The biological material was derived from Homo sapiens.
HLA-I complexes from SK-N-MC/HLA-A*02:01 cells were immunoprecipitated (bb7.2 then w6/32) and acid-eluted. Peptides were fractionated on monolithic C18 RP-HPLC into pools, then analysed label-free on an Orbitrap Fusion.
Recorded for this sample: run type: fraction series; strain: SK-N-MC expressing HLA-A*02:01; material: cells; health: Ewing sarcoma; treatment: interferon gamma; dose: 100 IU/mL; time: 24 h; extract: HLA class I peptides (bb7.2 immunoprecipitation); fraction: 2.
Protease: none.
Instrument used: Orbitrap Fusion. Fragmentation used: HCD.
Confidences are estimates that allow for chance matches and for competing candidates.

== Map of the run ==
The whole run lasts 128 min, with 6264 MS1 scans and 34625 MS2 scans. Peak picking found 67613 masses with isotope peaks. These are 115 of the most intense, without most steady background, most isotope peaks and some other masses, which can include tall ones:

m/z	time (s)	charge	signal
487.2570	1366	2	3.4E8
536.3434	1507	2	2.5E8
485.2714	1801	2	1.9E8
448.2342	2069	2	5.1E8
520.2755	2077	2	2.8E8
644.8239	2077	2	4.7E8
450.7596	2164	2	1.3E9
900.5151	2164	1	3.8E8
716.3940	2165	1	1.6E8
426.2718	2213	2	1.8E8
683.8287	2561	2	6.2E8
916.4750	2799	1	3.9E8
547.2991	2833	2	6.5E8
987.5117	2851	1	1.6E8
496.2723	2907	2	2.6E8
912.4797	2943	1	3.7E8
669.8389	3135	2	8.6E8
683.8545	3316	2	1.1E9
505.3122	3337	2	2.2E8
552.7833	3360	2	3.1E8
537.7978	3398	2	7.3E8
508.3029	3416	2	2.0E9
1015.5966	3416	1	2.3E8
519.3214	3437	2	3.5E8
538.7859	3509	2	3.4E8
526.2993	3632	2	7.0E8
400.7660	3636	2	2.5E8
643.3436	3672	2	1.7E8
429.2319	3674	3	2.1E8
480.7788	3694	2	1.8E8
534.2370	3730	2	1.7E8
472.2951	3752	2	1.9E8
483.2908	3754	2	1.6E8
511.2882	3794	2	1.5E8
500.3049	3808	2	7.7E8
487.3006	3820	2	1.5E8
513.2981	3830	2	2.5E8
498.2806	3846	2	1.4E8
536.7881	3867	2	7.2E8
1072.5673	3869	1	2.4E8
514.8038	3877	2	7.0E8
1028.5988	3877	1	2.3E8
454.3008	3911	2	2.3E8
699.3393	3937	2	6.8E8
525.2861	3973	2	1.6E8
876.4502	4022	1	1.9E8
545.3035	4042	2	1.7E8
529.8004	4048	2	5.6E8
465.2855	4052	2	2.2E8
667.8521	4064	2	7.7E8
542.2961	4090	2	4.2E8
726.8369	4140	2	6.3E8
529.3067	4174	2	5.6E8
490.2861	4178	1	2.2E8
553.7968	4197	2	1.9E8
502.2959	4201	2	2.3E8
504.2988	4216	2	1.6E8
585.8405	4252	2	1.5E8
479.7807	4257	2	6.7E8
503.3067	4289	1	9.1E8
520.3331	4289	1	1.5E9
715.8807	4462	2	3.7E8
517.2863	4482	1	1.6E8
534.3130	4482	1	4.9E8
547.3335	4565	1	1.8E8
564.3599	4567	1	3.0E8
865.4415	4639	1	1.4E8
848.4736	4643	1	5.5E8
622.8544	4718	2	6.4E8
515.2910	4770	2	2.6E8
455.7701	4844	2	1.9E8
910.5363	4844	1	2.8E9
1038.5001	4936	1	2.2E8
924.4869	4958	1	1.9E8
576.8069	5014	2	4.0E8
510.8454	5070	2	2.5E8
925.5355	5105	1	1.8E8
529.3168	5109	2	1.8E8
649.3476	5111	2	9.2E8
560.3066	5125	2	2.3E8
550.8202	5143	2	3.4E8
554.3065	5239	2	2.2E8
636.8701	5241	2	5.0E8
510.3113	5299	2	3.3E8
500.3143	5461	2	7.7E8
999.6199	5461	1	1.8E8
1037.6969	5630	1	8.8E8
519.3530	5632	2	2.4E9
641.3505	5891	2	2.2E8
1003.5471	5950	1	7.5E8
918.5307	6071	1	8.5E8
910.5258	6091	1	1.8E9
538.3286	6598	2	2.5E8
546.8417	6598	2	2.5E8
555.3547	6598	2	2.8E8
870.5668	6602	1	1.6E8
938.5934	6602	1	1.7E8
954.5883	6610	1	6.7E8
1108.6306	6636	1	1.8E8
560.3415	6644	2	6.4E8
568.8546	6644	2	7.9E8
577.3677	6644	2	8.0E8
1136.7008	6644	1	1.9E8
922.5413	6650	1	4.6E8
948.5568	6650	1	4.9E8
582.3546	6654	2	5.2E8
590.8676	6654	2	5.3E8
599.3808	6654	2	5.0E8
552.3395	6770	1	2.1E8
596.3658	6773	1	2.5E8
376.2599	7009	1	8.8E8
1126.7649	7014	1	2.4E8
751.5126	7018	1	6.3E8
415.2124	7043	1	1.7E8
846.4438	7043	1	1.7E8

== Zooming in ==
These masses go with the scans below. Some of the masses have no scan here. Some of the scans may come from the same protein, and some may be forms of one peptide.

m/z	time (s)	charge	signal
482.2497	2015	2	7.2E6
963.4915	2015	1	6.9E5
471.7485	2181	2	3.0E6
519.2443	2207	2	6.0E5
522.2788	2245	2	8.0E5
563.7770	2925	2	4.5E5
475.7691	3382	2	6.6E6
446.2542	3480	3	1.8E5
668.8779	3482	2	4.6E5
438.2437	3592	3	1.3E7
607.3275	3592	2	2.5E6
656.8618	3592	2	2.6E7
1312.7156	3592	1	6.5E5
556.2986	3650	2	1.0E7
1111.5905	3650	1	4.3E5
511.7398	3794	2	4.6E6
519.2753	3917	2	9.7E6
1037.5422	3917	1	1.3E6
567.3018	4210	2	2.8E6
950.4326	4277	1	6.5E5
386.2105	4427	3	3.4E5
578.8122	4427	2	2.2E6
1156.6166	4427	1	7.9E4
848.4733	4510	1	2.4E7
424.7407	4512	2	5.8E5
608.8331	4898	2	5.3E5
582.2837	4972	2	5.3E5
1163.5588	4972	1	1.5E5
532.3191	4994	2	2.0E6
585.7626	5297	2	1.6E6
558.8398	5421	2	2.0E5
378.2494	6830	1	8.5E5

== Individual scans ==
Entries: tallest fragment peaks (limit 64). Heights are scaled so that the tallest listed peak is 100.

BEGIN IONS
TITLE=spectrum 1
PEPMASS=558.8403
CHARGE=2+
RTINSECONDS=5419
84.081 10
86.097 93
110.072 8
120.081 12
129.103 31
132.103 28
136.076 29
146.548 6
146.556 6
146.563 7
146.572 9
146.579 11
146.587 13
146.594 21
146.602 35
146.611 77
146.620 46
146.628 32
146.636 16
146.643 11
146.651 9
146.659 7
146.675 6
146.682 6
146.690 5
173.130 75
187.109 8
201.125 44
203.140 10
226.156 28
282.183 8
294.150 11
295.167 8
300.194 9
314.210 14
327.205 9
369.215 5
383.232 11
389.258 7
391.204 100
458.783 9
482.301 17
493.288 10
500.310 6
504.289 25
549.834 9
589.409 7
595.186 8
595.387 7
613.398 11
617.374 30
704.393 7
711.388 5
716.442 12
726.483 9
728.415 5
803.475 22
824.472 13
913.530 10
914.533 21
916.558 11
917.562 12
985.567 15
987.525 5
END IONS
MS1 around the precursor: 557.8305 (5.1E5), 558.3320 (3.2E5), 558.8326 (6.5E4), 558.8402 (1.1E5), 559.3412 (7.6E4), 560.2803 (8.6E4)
Sequence: SLLSVLIPKM(ox) - 99%
Source protein: ORM1-like protein 1 (ORMDL1, Q9P0S3)
Peak identities:
- y3, 391.204
- imm L/I, 86.097
- a2, 173.130
- b2, 201.125
- y5, 617.374
- internal-PK, 226.156
- y4, 504.289
- y7, 803.475
- b5-H2O, 482.301
- b3, 314.210
- y8 isotope, 917.562
- y6, 716.442
- b4-H2O, 383.232
- y8, 916.558
- y2, 294.150
- b6, 613.398
- imm K-NH3, 84.081
- b7, 726.483
- y8++, 458.783
- precursor-H2O++, 549.834
- y3-CH4SO, 327.205
- internal-LSV, 300.194
- internal-LSV-H2O, 282.183
- internal-SV, 187.109
- b6-H2O, 595.387
- b5, 500.310

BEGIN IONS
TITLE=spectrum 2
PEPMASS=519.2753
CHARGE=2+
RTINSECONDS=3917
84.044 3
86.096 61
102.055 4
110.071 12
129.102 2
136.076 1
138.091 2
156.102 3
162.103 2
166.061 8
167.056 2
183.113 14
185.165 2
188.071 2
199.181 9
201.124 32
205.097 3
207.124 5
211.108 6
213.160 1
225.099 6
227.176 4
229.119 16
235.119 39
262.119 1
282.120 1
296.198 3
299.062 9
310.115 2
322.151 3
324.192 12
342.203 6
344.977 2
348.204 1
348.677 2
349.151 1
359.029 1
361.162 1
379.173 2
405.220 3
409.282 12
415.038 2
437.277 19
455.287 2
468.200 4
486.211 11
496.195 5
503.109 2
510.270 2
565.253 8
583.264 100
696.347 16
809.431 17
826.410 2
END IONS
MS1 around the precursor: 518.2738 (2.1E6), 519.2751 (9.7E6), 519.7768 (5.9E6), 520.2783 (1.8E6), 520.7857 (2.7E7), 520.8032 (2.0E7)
Sequence: EVIIPHSGW - 99%
Source protein: Catenin delta-1 (CTNND1, O60716)
Peak identities:
- y5, 583.264
- imm L/I, 86.096
- internal-PH, 235.119
- a2, 201.124
- b4-H2O, 437.277
- y7, 809.431
- y6, 696.347
- b2, 229.119
- b3-H2O, 324.192
- imm H, 110.071
- y4, 486.211
- internal-II-CO, 199.181
- y5-H2O, 565.253
- internal-HS, 225.099
- b3, 342.203
- b2-H2O, 211.108
- internal-PH-CO, 207.124
- y4-H2O, 468.200
- a1, 102.055
- internal-II, 227.176
- internal-PHS, 322.151
- y7++, 405.220
- imm E-H2O, 84.044
- y1, 205.097
- internal-PHSG, 379.173
- b4, 455.287
- internal-VI-CO, 185.165
- y6++, 348.677
- precursor-H2O++, 510.270
- internal-IPH, 348.204
- y3, 349.151
- internal-VI, 213.160
- internal-HSG, 282.120
- y2, 262.119

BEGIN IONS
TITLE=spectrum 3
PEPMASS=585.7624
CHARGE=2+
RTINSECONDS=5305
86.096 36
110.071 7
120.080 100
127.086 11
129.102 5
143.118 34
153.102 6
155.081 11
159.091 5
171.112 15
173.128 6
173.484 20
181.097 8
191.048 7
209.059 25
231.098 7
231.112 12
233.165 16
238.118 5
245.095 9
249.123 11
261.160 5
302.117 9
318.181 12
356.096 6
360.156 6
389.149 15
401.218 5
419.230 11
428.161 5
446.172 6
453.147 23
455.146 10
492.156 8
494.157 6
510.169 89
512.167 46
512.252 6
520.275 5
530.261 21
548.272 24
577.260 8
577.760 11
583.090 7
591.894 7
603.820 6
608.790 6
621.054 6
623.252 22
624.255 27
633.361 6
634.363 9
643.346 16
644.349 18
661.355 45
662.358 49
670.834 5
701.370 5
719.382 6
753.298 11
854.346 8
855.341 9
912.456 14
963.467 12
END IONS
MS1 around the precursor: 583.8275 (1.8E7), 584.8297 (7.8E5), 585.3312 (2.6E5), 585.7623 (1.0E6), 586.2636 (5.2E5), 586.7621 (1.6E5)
Sequence: GLFTEIGPM(ox)SC - 99%
Source protein: DNA-directed RNA polymerase II subunit RPB7 (POLR2G, P62487)
Peak identities:
- imm F, 120.080
- y5, 510.169
- b6, 661.355
- imm L/I, 86.096
- a2, 143.118
- y2, 209.059
- b5, 548.272
- y4, 453.147
- y6, 623.252
- b5-H2O, 530.261
- b6-H2O, 643.346
- internal-LF-CO, 233.165
- b2, 171.112
- y4-CH4SO, 389.149
- internal-FT-H2O, 231.112
- b3, 318.181
- b4, 419.230
- internal-GP, 155.081
- internal-GP-CO, 127.086
- internal-FT, 249.123
- internal-GPM(ox), 302.117
- internal-PM(ox), 245.095
- y5-H2O, 492.156
- y2-H2O, 191.048
- internal-TE, 231.098
- a6, 633.361
- y3, 356.096
- y5-CH4SO, 446.172
- b2-H2O, 153.102
- b4-H2O, 401.218
- internal-LF, 261.160
- a5, 520.275

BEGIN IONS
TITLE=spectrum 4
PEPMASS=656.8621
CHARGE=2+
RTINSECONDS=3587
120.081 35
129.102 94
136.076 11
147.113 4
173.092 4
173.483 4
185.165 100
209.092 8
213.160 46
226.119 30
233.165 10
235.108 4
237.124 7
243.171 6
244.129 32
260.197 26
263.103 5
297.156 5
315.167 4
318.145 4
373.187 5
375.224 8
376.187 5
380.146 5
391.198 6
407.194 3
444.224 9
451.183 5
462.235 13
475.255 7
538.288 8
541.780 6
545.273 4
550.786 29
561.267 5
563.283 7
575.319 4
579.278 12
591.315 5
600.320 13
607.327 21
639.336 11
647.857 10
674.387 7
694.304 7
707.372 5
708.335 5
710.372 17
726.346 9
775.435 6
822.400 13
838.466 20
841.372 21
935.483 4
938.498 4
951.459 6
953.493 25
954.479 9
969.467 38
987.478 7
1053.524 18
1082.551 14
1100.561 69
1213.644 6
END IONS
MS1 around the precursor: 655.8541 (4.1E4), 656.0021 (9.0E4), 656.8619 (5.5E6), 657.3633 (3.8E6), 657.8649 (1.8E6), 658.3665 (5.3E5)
Sequence: VLFDKATYDKL - 99%
Source protein: Small ribosomal subunit protein eS25 (RPS25, P62851)
Peak identities:
- a2, 185.165
- y9, 1100.561
- b2, 213.160
- imm F, 120.081
- internal-DK, 244.129
- y9++, 550.786
- y2, 260.197
- y8, 953.493
- y10++, 607.327
- y7, 838.466
- b9, 1053.524
- y6, 710.372
- y9-H2O, 1082.551
- internal-FDKA, 462.235
- y5, 639.336
- imm Y, 136.076
- precursor-H2O++, 647.857
- y3, 375.224
- y4, 538.288
- b6, 674.387
- b4, 475.255
- y10, 1213.644
- internal-FDK, 391.198
- b7, 775.435
- y9-H2O++, 541.780
- y2-NH3, 243.171
- internal-FD, 263.103
- b10++, 591.315
- internal-LFD, 376.187
- internal-ATYD, 451.183
- internal-TYD, 380.146
- internal-AT, 173.092
- internal-DKA, 315.167
- b8, 938.498
- internal-FD-CO, 235.108
- y8-H2O, 935.483
- internal-YDK, 407.194

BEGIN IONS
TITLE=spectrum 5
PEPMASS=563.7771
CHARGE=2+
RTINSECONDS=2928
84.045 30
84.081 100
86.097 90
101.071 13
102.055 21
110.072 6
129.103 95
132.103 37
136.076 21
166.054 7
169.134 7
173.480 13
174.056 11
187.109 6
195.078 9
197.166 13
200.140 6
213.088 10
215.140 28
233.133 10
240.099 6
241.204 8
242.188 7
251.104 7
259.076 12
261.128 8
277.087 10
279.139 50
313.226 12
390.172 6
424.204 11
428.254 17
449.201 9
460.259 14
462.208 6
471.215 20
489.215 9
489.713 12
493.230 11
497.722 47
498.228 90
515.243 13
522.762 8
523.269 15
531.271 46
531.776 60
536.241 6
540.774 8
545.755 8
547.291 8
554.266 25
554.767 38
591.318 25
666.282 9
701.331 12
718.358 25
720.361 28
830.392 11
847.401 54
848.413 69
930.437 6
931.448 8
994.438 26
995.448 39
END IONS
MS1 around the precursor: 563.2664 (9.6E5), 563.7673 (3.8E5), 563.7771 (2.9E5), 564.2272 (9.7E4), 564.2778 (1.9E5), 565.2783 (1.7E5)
Sequence: KALDYEQM(ox)L - 99%
Source protein: Syndetin (VPS50, Q96JG6)
Peak identities:
- imm K-NH3, 84.081
- b8++, 498.228
- imm L/I, 86.097
- b7, 848.413
- precursor-CH4SO++, 531.776
- y2, 279.139
- b8, 995.448
- precursor-H2O++, 554.767
- y1, 132.103
- imm E-H2O, 84.045
- b6, 720.361
- y2-CH4SO, 215.140
- b5, 591.318
- imm E, 102.055
- imm Y, 136.076
- b4, 428.254
- imm Q, 101.071
- b3, 313.226
- b8-NH3++, 489.713
- y2-H2O, 261.128
- y3-NH3, 390.172
- b2, 200.140
- y4, 536.241

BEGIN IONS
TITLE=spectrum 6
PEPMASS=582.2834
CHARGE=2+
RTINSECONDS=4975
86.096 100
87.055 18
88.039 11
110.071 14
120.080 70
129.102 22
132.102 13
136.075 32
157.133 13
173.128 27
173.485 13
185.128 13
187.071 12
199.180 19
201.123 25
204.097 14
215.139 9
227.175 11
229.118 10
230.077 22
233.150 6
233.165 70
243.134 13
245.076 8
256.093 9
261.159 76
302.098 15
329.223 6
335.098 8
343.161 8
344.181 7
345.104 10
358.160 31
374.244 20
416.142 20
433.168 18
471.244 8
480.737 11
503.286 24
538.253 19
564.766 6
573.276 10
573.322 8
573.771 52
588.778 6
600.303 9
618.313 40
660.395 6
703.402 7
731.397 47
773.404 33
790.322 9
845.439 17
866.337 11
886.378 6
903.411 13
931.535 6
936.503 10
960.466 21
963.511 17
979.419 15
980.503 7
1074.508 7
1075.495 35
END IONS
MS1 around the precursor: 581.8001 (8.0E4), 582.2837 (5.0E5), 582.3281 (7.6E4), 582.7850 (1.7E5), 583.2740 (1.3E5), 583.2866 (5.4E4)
Sequence: FLIEDINDNA - 99%
Source protein: Protocadherin-11 X-linked (PCDH11X, Q9BZA7) (or a close relative)
Peak identities:
- imm L/I, 86.096
- b2, 261.159
- a2, 233.165
- imm F, 120.080
- precursor-NH3++, 573.771
- b6, 731.397
- b5, 618.313
- internal-IED, 358.160
- internal-DI-CO, 201.123
- b4, 503.286
- internal-ND, 230.077
- b8, 960.466
- y4-NH3, 416.142
- b3, 374.244
- internal-LI-CO, 199.180
- imm N, 87.055
- y4, 433.168
- b7, 845.439
- y3-NH3, 302.098
- y2, 204.097
- y8, 903.411
- internal-IE, 243.134
- y2-NH3, 187.071
- internal-LI, 227.175
- imm D, 88.039
- internal-DI, 229.118
- precursor-H2O++, 573.276
- y7, 790.322
- internal-IE-CO, 215.139
- b5-H2O, 600.303
- internal-DIN, 343.161
- internal-ED, 245.076
- internal-LIED, 471.244
- a6, 703.402
- b9, 1074.508
- y8-NH3, 886.378

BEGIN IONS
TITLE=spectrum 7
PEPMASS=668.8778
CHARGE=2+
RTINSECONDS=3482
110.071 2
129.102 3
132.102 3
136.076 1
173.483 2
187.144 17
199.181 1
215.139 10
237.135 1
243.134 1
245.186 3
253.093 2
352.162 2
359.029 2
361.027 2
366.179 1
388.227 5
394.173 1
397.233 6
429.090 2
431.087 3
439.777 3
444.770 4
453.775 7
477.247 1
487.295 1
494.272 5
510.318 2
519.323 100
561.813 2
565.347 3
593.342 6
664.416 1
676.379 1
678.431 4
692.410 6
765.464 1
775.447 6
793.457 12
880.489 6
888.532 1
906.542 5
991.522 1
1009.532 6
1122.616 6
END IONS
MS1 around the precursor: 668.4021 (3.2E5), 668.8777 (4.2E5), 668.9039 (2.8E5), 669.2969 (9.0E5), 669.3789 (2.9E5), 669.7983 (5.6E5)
Sequence: TLLESDLYRKV - 99%
Source protein: Son of sevenless homolog 2 (SOS2, Q07890)
Peak identities:
- a2, 187.144
- y6, 793.457
- b2, 215.139
- y9, 1122.616
- y6-H2O, 775.447
- y7, 880.489
- y8, 1009.532
- y6++, 397.233
- y6-H2O++, 388.227
- y5, 678.431
- y4, 565.347
- y9++, 561.813
- y8-H2O, 991.522
- imm Y, 136.076

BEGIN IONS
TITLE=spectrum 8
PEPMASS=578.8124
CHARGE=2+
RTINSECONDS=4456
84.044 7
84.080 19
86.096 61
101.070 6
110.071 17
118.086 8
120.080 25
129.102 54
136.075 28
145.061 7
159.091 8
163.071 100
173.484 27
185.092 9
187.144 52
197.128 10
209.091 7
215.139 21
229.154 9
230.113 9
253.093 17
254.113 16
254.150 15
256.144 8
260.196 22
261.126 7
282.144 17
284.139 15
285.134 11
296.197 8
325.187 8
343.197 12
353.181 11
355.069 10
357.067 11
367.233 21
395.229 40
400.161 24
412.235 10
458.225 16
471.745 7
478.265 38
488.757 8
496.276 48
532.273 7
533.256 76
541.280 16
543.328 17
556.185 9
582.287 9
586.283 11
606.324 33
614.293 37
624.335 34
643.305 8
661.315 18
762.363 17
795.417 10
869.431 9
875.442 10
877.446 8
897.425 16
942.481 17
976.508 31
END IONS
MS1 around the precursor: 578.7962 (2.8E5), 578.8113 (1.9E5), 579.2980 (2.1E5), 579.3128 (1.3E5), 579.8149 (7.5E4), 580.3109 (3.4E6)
Sequence: TLFHDPWKL - 99%
Source protein: Methyl-CpG-binding domain protein 4 (MBD4, O95243)
Peak identities:
- imm L/I, 86.096
- a2, 187.144
- b5, 614.293
- imm F, 120.080
- internal-FHD, 400.161
- y2, 260.196
- b2, 215.139
- imm K-NH3, 84.080
- y4, 543.328
- y7, 942.481
- imm H, 110.071
- b7, 897.425
- b2-H2O, 197.128
- internal-PWK, 412.235
- y6, 795.417
- a7, 869.431
- imm W, 159.091
- y7++, 471.745

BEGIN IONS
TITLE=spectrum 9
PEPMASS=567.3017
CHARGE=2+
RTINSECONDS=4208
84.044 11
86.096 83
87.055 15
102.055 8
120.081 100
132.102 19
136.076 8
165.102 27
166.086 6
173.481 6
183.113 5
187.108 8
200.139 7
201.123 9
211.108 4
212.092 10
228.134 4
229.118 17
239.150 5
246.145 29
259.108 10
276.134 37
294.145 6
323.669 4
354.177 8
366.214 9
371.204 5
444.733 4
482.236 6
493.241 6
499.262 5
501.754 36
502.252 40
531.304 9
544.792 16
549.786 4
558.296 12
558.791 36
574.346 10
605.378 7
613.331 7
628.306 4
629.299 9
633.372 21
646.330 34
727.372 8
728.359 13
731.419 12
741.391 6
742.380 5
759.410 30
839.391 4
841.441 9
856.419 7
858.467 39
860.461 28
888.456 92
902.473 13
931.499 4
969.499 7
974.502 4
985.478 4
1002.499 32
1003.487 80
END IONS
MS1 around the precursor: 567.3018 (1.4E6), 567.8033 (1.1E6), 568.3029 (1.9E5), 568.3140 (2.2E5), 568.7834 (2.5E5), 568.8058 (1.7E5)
Sequence: FQVRDIENL - 99%
Source protein: Amino acid transporter heavy chain SLC3A2 (SLC3A2, P08195)
Peak identities:
- imm F, 120.081
- b7, 888.456
- imm L/I, 86.096
- b8++ isotope, 502.252
- y7, 858.467
- b2, 276.134
- precursor-NH3++, 558.791
- b8++, 501.754
- b5, 646.330
- b8, 1002.499
- b6, 759.410
- y2, 246.145
- a7, 860.461
- y1, 132.102
- y2-NH3, 229.118
- imm N, 87.055
- a6, 731.419
- precursor-H2O++, 558.296
- imm E-H2O, 84.044
- b2-NH3, 259.108
- y7-NH3, 841.441
- b4, 531.304
- b5-NH3, 629.299
- imm E, 102.055
- y8-NH3, 969.499
- b8-NH3++, 493.241
- internal-QVRD, 499.262
- b6-H2O++, 371.204
- b7++, 444.733
- y2-H2O, 228.134
- a8, 974.502
- b8-NH3, 985.478
- b5++, 323.669

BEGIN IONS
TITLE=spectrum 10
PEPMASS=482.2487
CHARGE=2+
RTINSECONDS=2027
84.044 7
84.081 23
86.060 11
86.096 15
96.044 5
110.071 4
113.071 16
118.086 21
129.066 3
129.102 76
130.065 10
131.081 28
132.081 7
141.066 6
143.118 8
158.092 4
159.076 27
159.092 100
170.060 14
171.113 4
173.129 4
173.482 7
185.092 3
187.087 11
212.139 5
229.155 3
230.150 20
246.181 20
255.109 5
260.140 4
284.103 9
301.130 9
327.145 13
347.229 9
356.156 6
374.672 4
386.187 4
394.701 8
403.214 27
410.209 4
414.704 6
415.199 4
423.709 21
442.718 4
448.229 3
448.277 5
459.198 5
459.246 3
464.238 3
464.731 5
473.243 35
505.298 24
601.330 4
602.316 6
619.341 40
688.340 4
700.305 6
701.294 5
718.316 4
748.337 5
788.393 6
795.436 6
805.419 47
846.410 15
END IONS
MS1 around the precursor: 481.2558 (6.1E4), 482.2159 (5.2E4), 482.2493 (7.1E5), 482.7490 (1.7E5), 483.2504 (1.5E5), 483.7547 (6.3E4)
Sequence: GTWNGTTKV - 99%
Source protein: Tyrosine-protein kinase Yes (YES1, P07947)
Peak identities:
- imm W, 159.092
- y7, 805.419
- y6, 619.341
- precursor-H2O++, 473.243
- a2, 131.081
- b2, 159.076
- y7++, 403.214
- y5, 505.298
- imm K-NH3, 84.081
- b8++, 423.709
- y1, 118.086
- internal-TK, 230.150
- y2, 246.181
- b8, 846.410
- b3-H2O, 327.145
- y3, 347.229
- internal-WN, 301.130
- y7-NH3++, 394.701
- b2-H2O, 141.066
- b8-H2O++, 414.704
- y6-NH3, 602.316
- b7-H2O, 700.305
- y7-NH3, 788.393
- b4, 459.198
- y4, 448.277
- internal-TK-H2O, 212.139
- b7-NH3, 701.294
- b7, 718.316
- b8-NH3++, 415.199
- y6-H2O, 601.330
- y2-NH3, 229.155

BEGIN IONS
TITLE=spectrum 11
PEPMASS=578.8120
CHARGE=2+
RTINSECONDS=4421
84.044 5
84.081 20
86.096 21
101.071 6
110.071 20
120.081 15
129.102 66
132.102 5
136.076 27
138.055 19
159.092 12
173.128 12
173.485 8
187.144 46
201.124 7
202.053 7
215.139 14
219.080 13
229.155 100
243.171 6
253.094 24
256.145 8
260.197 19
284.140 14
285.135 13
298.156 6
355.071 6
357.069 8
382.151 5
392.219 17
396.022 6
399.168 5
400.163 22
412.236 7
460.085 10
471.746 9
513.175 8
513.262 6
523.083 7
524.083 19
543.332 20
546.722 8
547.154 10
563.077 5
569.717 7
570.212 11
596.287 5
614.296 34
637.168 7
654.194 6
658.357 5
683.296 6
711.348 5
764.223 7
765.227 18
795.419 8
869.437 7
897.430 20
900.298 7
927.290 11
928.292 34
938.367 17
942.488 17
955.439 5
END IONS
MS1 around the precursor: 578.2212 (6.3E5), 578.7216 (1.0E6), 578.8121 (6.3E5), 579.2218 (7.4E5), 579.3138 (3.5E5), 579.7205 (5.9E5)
Same precursor as scan 8. Recurring here: that scan's b2, b5, b7, y2, y4, y6, y7 and y7++.
Sequence: TLFHDPWKL - 99%
Source protein: Methyl-CpG-binding domain protein 4 (MBD4, O95243)
Peak identities:
- a2, 187.144
- b5, 614.296
- internal-FHD, 400.163
- imm L/I, 86.096
- imm K-NH3, 84.081
- imm H, 110.071
- y4, 543.332
- b7, 897.430
- y2, 260.197
- y7, 942.488
- imm F, 120.081
- b2, 215.139
- imm W, 159.092
- y7++, 471.746
- y6, 795.419
- a7, 869.437
- internal-PWK, 412.236
- b8++, 513.262
- y2-NH3, 243.171
- y5, 658.357
- internal-DPW, 399.168
- b5-H2O, 596.287
- y1, 132.102
- b6, 711.348

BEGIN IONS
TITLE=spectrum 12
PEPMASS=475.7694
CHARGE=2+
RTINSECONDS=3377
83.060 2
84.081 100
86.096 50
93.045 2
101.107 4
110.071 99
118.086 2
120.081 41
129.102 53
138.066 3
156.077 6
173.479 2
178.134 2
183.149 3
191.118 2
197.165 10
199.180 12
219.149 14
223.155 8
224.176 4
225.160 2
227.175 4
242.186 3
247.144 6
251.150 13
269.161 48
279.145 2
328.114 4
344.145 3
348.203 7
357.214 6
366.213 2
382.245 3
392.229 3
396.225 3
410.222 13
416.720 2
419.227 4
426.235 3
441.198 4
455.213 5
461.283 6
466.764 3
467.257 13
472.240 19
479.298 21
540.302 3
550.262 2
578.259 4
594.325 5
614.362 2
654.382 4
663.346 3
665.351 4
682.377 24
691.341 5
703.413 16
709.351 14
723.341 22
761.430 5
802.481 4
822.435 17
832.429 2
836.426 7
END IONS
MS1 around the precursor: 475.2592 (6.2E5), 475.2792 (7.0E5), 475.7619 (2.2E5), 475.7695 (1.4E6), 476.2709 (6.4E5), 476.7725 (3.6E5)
Sequence: KLDDPLHL - 99%
Source protein: Huntingtin-interacting protein 1-related protein (HIP1R, O75146)
Peak identities:
- imm K-NH3, 84.081
- imm H, 110.071
- imm L/I, 86.096
- y2, 269.161
- b6, 682.377
- y4, 479.298
- b4, 472.240
- y7, 822.435
- y6, 709.351
- b7++, 410.222
- y2-H2O, 251.150
- precursor-NH3++, 467.257
- internal-PLH, 348.203
- b3, 357.214
- b4-NH3, 455.213
- y6-H2O, 691.341
- y5, 594.325
- internal-DDP, 328.114
- a1, 101.107
- internal-LDDP, 441.198
- a6, 654.382
- b6-NH3, 665.351
- b2-H2O, 224.176
- precursor-H2O++, 466.764
- b2, 242.186
- internal-LDD, 344.145
- y3, 382.245
- b2-NH3, 225.160

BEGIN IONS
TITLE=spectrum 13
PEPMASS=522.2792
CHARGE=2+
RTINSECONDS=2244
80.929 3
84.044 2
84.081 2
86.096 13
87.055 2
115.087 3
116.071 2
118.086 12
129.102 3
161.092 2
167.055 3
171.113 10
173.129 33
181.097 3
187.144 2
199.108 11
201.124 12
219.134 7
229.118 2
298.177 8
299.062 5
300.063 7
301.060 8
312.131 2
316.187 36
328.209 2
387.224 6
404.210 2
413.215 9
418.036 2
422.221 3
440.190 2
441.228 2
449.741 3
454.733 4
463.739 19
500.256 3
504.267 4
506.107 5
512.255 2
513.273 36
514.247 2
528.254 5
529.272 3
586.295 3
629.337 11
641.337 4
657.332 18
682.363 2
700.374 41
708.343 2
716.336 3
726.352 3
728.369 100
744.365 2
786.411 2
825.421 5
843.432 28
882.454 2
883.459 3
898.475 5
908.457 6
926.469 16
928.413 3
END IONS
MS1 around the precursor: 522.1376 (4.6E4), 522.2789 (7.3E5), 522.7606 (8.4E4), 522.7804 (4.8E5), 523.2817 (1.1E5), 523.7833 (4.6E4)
Sequence: SLGDRGAAPTV - 99%
Source protein: Methyl-CpG-binding domain protein 4 (MBD4, O95243)
Peak identities:
- b8, 728.369
- a8, 700.374
- precursor-H2O++, 513.273
- y3, 316.187
- a2, 173.129
- y9, 843.432
- b10++, 463.739
- b7, 657.332
- b10, 926.469
- imm L/I, 86.096
- b2, 201.124
- y1, 118.086
- a7, 629.337
- internal-PT, 199.108
- internal-LG, 171.113
- b9++, 413.215
- y3-H2O, 298.177
- y2, 219.134
- b10-H2O, 908.457
- y4, 387.224
- a10, 898.475
- b9, 825.421
- b10-H2O++, 454.733
- b5, 529.272
- y9++, 422.221
- internal-PT-H2O, 181.097
- b6, 586.295
- b9-H2O++, 404.210
- y8, 786.411

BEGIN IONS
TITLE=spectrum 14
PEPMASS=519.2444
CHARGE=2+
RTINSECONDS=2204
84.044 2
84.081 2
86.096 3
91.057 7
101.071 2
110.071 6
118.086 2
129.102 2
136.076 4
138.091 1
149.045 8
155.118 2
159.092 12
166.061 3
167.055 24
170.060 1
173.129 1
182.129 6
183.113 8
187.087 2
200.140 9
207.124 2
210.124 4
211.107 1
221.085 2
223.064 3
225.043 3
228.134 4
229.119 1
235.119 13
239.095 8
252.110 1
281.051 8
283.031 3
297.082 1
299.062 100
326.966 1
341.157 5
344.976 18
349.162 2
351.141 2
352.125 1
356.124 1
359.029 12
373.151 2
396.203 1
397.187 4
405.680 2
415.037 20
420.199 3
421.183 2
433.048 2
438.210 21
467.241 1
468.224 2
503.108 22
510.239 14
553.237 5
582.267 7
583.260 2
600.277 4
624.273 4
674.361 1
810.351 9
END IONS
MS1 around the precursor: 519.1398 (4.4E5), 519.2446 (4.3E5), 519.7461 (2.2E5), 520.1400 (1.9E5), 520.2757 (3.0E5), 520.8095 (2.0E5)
Sequence: QVWADPHNA - 99%
Source protein: Lysosomal-trafficking regulator (LYST, Q99698)
Peak identities:
- y4, 438.210
- precursor-H2O++, 510.239
- imm W, 159.092
- a2, 200.140
- y7, 810.351
- b5-H2O, 582.267
- imm H, 110.071
- y5, 553.237
- y3, 341.157
- b2, 228.134
- y6, 624.273
- b3-NH3, 397.187
- b5, 600.277
- b2-H2O, 210.124
- y4-H2O, 420.199
- b4-NH3, 468.224
- y7++, 405.680
- imm Q-NH3, 84.044
- internal-WAD, 373.151
- a1, 101.071
- y4-NH3, 421.183
- internal-PHN, 349.162
- b4-H2O, 467.241
- b3-H2O, 396.203
- b2-NH3, 211.107

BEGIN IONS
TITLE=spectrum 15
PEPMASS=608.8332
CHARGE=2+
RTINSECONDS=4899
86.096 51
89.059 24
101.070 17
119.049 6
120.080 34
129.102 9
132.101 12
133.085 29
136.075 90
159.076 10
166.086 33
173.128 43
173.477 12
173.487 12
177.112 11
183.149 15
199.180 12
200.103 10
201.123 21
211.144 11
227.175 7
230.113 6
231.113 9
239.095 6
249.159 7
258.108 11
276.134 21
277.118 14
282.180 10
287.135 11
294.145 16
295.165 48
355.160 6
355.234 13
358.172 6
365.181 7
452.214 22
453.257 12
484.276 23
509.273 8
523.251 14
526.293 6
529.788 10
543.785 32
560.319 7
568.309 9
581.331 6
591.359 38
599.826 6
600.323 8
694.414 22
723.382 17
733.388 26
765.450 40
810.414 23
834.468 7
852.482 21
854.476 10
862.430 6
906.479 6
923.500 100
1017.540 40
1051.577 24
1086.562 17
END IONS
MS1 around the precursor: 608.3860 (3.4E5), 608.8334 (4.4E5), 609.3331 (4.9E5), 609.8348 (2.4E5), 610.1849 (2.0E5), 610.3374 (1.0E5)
Sequence: LLQEPIASAQF - 99%
Source protein: Methyl-CpG-binding domain protein 4 (MBD4, O95243)
Peak identities:
- imm L/I, 86.096
- b7, 765.450
- imm F, 120.080
- y1, 166.086
- y7, 733.388
- b10, 1051.577
- b4, 484.276
- y4, 452.214
- b6, 694.414
- y2-H2O, 276.134
- b8, 852.482
- imm Q, 101.070
- y2, 294.145
- y5, 523.251
- y2-NH3, 277.118
- b3, 355.234
- a2, 199.180
- internal-SAQ, 287.135
- internal-PIA, 282.180
- internal-PIASAQ, 568.309
- precursor-NH3++, 600.323
- b2, 227.175
- b8-H2O, 834.468
- y3, 365.181
- precursor-H2O++, 599.826
- b5, 581.331
- internal-ASA, 230.113
- y8, 862.430
- internal-ASAQ, 358.172
- internal-QEP, 355.160
Another precursor seems to contribute: SLYNKGFIYL (2+), giving y1 132.101, b2 201.123, y2 295.165, b7 810.414, y7 854.476, b8 923.500, y8 1017.540, b9 1086.562

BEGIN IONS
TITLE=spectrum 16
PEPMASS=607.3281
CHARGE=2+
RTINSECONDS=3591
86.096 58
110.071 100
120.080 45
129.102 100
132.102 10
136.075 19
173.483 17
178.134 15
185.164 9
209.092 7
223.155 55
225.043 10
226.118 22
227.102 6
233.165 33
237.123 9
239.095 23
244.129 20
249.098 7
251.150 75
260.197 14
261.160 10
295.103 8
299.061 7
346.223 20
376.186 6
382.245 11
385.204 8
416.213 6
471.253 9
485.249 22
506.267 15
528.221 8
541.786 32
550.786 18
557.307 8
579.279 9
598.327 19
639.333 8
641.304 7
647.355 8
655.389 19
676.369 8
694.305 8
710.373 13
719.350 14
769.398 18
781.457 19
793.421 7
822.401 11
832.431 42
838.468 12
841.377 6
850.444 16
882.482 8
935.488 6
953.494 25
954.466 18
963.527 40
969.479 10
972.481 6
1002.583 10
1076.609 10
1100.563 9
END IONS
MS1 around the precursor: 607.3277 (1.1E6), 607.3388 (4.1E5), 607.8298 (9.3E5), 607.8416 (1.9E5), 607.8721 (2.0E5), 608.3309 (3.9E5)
Compared with scan 4, the neutral mass is about 99.07 Da lighter. The peaks in common include that scan's y2, y5, y6, y7, y8, y9 and y9++. Moved by the same mass, divided by the ion's charge: that scan's b4 to 376.186 (b3 here), b7 to 676.369 (b6 here), b9 to 954.466 (b8 here), b10++ to 541.786 (b9++ here).
Sequence: LFDKATYDKL - 99%
Source protein: Small ribosomal subunit protein eS25 (RPS25, P62851)
Peak identities:
- imm L/I, 86.096
- imm F, 120.080
- a2, 233.165
- b9++, 541.786
- y8, 953.494
- imm Y, 136.075
- precursor-H2O++, 598.327
- b8, 954.466
- y9++, 550.786
- y2, 260.197
- y6, 710.373
- y7, 838.468
- b7-NH3, 822.401
- y1, 132.102
- b2, 261.160
- y9, 1100.563
- b6, 676.369
- y5, 639.333
- b5-H2O, 557.307
- internal-DKAT, 416.213
- y8-H2O, 935.488
- b3, 376.186

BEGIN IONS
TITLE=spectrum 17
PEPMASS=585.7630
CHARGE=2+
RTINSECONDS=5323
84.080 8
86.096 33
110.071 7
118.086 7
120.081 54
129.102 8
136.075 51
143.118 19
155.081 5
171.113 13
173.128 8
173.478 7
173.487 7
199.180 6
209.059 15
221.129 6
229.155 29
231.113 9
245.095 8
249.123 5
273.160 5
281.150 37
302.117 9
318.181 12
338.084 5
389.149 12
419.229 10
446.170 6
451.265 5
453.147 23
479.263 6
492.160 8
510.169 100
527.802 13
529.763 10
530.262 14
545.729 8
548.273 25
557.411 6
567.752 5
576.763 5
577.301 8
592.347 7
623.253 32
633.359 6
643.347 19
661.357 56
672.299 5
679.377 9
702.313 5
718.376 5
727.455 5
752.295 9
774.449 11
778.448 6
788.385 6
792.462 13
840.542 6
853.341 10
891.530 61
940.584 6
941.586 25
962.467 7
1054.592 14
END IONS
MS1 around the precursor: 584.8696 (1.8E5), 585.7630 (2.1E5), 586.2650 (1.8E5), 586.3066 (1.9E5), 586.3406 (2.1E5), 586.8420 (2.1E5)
Same precursor as scan 3 and at about the same time. Shared peaks include that scan's b3, b4, b5, b6, y2, y4, y5 and y6.
Sequence: GLFTEIGPM(ox)SC - 99%
Source protein: DNA-directed RNA polymerase II subunit RPB7 (POLR2G, P62487)
Peak identities:
- y5, 510.169
- b6, 661.357
- imm F, 120.081
- imm L/I, 86.096
- y6, 623.253
- b5, 548.273
- y4, 453.147
- a2, 143.118
- b6-H2O, 643.347
- y2, 209.059
- b5-H2O, 530.262
- b2, 171.113
- y4-CH4SO, 389.149
- b3, 318.181
- b4, 419.229
- y8, 853.341
- internal-GPM(ox), 302.117
- y7, 752.295
- internal-FT-H2O, 231.113
- y5-H2O, 492.160
- internal-PM(ox), 245.095
- b9, 962.467
- internal-FT-CO, 221.129
- y5-CH4SO, 446.170
- a6, 633.359
- precursor-H2O++, 576.763
- internal-FT, 249.123
- b7, 718.376
- internal-GP, 155.081
- y3-H2O, 338.084

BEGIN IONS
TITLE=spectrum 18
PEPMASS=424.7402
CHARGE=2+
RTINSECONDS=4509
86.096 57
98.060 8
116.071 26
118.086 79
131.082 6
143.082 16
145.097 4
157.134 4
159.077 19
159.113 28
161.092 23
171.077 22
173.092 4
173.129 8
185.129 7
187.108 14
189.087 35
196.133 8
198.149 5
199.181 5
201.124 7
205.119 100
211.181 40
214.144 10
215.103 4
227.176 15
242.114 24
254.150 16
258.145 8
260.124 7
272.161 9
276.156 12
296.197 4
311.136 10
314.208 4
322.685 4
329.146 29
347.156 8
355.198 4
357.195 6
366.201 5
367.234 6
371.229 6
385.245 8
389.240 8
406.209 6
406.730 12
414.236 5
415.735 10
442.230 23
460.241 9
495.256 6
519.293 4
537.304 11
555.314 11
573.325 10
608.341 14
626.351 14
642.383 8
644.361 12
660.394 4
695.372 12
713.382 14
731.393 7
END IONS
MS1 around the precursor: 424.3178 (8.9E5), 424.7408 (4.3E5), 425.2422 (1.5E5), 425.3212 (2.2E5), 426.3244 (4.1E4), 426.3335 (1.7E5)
Sequence: STASILASV - 99%
Source protein: Catenin delta-1 (CTNND1, O60716)
Peak identities:
- y2, 205.119
- y1, 118.086
- imm L/I, 86.096
- b2, 189.087
- b4-H2O, 329.146
- b3-H2O, 242.114
- a2, 161.092
- b5-H2O, 442.230
- b2-H2O, 171.077
- internal-AS, 159.077
- internal-ASI-H2O, 254.150
- internal-IL, 227.176
- y2-H2O, 187.108
- b7-H2O, 626.351
- b8-H2O, 713.382
- y3, 276.156
- b7, 644.361
- b6-H2O, 555.314
- precursor-H2O++, 415.735
- b6, 573.325
- internal-ASI, 272.161
- b5, 460.241
- y7-H2O, 642.383
- b4, 347.156
- y3-H2O, 258.145
- y4, 389.240
- internal-ASIL, 385.245
- internal-SI-CO, 173.129
- internal-SI, 201.124
- internal-LA, 185.129
- b3, 260.124
- b8, 731.393
- y4-H2O, 371.229
- internal-AS-CO, 131.082
- internal-IL-CO, 199.181
- internal-SIL-H2O, 296.197
- y7, 660.394
- internal-SIL, 314.208
- internal-TA-CO, 145.097
- internal-LA-CO, 157.134
- internal-TA, 173.092

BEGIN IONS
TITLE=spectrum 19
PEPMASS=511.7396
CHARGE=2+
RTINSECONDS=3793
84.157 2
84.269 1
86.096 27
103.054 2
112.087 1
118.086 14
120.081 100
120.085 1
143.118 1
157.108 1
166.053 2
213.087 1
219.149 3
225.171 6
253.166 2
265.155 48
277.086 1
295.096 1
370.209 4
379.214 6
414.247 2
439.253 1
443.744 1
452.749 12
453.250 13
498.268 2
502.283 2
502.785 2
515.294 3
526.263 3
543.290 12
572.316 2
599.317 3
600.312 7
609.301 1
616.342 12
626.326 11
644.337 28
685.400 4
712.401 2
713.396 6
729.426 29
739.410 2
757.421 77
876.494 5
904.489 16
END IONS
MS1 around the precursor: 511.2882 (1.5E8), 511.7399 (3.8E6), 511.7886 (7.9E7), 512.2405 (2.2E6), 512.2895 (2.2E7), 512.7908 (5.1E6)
Sequence: GLIEDTVEM(ox) - 50%
Source protein: Son of sevenless homolog 2 (SOS2, Q07890), if the peptide is right
Peak identities:
- imm L/I, 86.096
- y1, 166.053
- a2, 143.118
- y2-H2O, 277.086
- y2, 295.096

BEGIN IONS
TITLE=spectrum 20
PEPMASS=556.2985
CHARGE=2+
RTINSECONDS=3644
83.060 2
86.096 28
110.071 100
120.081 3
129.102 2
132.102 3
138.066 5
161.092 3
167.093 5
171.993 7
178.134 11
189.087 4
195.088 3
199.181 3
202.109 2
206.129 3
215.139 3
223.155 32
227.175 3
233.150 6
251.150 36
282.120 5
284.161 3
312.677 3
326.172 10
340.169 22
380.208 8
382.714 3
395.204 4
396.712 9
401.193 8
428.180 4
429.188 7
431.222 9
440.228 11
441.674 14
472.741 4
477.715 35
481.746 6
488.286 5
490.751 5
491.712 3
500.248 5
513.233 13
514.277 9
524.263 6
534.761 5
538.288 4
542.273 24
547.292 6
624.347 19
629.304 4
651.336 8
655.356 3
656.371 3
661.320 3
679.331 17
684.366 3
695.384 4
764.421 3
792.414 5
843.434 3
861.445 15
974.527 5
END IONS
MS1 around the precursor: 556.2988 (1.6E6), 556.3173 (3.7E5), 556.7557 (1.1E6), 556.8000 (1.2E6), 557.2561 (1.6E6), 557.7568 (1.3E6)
Sequence: HLFSGHLSTL - 99%
Source protein: AP-5 complex subunit zeta-1 (AP5Z1, O43299)
Peak identities:
- imm H, 110.071
- b2, 251.150
- a2, 223.155
- imm L/I, 86.096
- b5, 542.273
- b6++, 340.169
- b6, 679.331
- y8, 861.445
- b8++, 440.228
- a5, 514.277
- y8++, 431.222
- b7++, 396.712
- b3-H2O, 380.208
- a6, 651.336
- internal-FSGH, 429.188
- precursor-H2O++, 547.292
- b9-H2O++, 481.746
- b5-H2O, 524.263
- y2, 233.150
- internal-SGH, 282.120
- b9++, 490.751
- y9, 974.527
- internal-GH-CO, 167.093
- b7, 792.414
- internal-SGHL, 395.204
- internal-ST, 189.087
- internal-GH, 195.088
- imm F, 120.081
- a7, 764.421
- y8-H2O, 843.434
- y2-H2O, 215.139
- b6-H2O, 661.320
- internal-ST-CO, 161.092
- y1, 132.102

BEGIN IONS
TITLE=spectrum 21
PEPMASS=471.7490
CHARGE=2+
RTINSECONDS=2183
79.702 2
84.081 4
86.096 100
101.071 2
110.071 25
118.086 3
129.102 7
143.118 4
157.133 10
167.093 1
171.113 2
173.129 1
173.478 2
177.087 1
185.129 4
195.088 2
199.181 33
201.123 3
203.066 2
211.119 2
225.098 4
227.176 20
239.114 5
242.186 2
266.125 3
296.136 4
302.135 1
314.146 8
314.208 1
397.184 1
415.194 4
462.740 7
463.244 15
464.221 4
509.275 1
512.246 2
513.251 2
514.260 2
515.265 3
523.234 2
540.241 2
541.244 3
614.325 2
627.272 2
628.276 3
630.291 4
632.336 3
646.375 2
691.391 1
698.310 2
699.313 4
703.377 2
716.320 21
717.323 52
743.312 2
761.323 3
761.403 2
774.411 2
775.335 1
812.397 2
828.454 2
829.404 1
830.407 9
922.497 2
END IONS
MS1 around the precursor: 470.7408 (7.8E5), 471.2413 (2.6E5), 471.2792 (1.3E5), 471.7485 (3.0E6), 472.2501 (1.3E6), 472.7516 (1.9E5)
Sequence: ILSDVTHSA - 99%
Source protein: AP2-associated protein kinase 1 (AAK1, Q2M2I8)
Peak identities:
- imm L/I, 86.096
- a2, 199.181
- imm H, 110.071
- y7, 716.320
- b2, 227.176
- y3, 314.146
- precursor-H2O++, 462.740
- internal-TH, 239.114
- y4, 415.194
- y3-H2O, 296.136
- internal-HS, 225.098
- internal-LS, 201.123
- y5, 514.260
- internal-SD, 203.066
- internal-TH-CO, 211.119
- y7-H2O, 698.310
- y4-H2O, 397.184
- internal-LS-CO, 173.129
- y8, 829.404
- b3, 314.208
- y2, 177.087
- internal-SDV, 302.135

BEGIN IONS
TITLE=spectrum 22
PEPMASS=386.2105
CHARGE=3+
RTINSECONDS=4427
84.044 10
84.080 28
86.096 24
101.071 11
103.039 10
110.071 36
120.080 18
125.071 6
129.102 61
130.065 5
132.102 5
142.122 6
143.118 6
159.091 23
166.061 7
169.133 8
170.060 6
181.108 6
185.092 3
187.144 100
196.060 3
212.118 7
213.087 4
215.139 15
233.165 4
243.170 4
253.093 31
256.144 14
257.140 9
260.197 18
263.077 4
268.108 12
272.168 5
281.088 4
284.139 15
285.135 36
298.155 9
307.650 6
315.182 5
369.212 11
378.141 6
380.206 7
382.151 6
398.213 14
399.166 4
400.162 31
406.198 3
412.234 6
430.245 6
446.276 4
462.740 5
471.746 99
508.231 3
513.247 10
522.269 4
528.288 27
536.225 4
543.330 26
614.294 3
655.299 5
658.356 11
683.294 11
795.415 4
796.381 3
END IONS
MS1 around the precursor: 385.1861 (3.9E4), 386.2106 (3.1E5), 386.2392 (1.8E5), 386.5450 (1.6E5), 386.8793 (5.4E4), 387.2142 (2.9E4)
The same neutral mass as scan 11, at another charge and at about the same time. Recurring here: that scan's b2, b5, y1, y2, y4, y5, y6 and y7++.
Sequence: TLFHDPWKL - 99%
Source protein: Methyl-CpG-binding domain protein 4 (MBD4, O95243)
Peak identities:
- a2, 187.144
- y7++, 471.746
- internal-FH, 285.135
- imm H, 110.071
- internal-HD, 253.093
- internal-FHD, 400.162
- imm K-NH3, 84.080
- y8++, 528.288
- y4, 543.330
- imm L/I, 86.096
- imm W, 159.091
- imm F, 120.080
- y2, 260.197
- internal-PW, 284.139
- b2, 215.139
- internal-PW-CO, 256.144
- y6++, 398.213
- y5, 658.356
- internal-LFHD, 513.247
- internal-FH-CO, 257.140
- precursor-H2O+++, 380.206
- b5++, 307.650
- internal-PWK, 412.234
- y4++, 272.168
- y7-H2O++, 462.740
- internal-WK, 315.182
- y1, 132.102
- y2-NH3, 243.170
- y3, 446.276
- internal-HDPW, 536.225
- internal-DPW, 399.166
- y6, 795.415
- internal-DP, 213.087
- b5, 614.294
- internal-DP-CO, 185.092

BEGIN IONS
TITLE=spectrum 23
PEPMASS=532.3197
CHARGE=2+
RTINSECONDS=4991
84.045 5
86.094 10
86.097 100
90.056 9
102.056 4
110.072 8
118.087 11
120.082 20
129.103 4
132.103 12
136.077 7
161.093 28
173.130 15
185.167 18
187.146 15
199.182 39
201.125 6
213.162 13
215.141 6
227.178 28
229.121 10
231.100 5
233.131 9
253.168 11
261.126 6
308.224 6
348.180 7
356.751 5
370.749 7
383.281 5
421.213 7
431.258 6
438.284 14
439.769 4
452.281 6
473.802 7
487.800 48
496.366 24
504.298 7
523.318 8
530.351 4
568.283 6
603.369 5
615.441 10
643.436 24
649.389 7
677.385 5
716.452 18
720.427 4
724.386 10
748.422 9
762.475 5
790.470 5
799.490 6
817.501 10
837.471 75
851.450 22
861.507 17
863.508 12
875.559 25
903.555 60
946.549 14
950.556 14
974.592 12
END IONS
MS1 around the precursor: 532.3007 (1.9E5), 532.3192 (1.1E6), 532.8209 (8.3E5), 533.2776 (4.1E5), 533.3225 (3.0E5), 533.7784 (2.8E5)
Sequence: LLLRFPYAA - 99%
Source protein: Amino acid transporter heavy chain SLC3A2 (SLC3A2, P08195)
Peak identities:
- imm L/I, 86.097
- y7, 837.471
- b7, 903.555
- b8++, 487.800
- a2, 199.182
- b2, 227.178
- y2, 161.093
- a7, 875.559
- b5, 643.436
- b4, 496.366
- imm F, 120.082
- y8, 950.556
- b8, 974.592
- a5, 615.441
- y6, 724.386
- internal-PY-CO, 233.131
- y1, 90.056
- precursor-H2O++, 523.318
- imm Y, 136.077
- y4, 421.213
- b6++, 370.749
- y5, 568.283
- internal-PY, 261.126
- b7++, 452.281
- internal-LLR, 383.281
- internal-LLRF, 530.351
Another precursor seems to contribute: SLFRVITEV (2+), giving y1 118.087, b2 201.125, y3 348.180, b4 504.298, b5 603.369, b6 716.452, b7 817.501, y7 863.508, b8 946.549

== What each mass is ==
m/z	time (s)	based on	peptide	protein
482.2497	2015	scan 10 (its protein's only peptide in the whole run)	GTWNGTTKV	YES1 (rests on one peptide)
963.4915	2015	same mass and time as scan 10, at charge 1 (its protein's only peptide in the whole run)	GTWNGTTKV	YES1 (rests on one peptide)
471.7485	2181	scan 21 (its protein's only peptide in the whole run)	ILSDVTHSA	AAK1 (rests on one peptide)
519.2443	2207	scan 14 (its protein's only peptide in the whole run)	QVWADPHNA	LYST (rests on one peptide)
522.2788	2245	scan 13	SLGDRGAAPTV	MBD4
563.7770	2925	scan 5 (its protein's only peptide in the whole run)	KALDYEQM(ox)L	VPS50 (rests on one peptide)
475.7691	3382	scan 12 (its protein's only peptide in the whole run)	KLDDPLHL	HIP1R (rests on one peptide)
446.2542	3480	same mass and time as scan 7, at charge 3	TLLESDLYRKV	SOS2
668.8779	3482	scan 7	TLLESDLYRKV	SOS2
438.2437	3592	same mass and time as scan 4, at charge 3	VLFDKATYDKL	RPS25
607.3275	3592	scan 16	LFDKATYDKL	RPS25
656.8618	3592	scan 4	VLFDKATYDKL	RPS25
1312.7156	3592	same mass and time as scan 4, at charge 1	VLFDKATYDKL	RPS25
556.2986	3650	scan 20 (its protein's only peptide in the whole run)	HLFSGHLSTL	AP5Z1 (rests on one peptide)
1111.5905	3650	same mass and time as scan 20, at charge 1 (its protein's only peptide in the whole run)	HLFSGHLSTL	AP5Z1 (rests on one peptide)
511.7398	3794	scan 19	GLIEDTVEM(ox) (uncertain)	SOS2, if the peptide is right
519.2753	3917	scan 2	EVIIPHSGW	CTNND1
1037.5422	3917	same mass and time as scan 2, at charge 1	EVIIPHSGW	CTNND1
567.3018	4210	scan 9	FQVRDIENL	SLC3A2
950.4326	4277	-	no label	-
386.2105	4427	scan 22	TLFHDPWKL	MBD4
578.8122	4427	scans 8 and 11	TLFHDPWKL	MBD4
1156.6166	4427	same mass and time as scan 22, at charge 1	TLFHDPWKL	MBD4
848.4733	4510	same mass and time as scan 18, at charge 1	STASILASV	CTNND1
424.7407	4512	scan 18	STASILASV	CTNND1
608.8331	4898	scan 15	LLQEPIASAQF	MBD4
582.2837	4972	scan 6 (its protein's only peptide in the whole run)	FLIEDINDNA	PCDH11X (or a close relative) (rests on one peptide)
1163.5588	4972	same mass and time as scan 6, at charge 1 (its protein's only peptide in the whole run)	FLIEDINDNA	PCDH11X (or a close relative) (rests on one peptide)
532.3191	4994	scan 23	LLLRFPYAA	SLC3A2
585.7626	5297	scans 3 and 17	GLFTEIGPM(ox)SC	POLR2G
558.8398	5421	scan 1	SLLSVLIPKM(ox)	ORMDL1
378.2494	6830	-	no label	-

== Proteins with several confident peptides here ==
- Scans 2 and 18: 2 peptides of Catenin delta-1 (CTNND1, O60716). These scans cover residues 8-16 and 500-508 of its 968 residues.
- Scans 4 and 16: 2 peptides of Small ribosomal subunit protein eS25 (RPS25, P62851). These scans cover residues 48-58 of its 125 residues.
- Scans 8, 11, 13, 15 and 22: 3 peptides of Methyl-CpG-binding domain protein 4 (MBD4, O95243). These scans cover residues 10-20, 64-74 and 451-459 of its 580 residues.
- Scans 9 and 23: 2 peptides of Amino acid transporter heavy chain SLC3A2 (SLC3A2, P08195). These scans cover residues 345-353 and 622-630 of its 630 residues.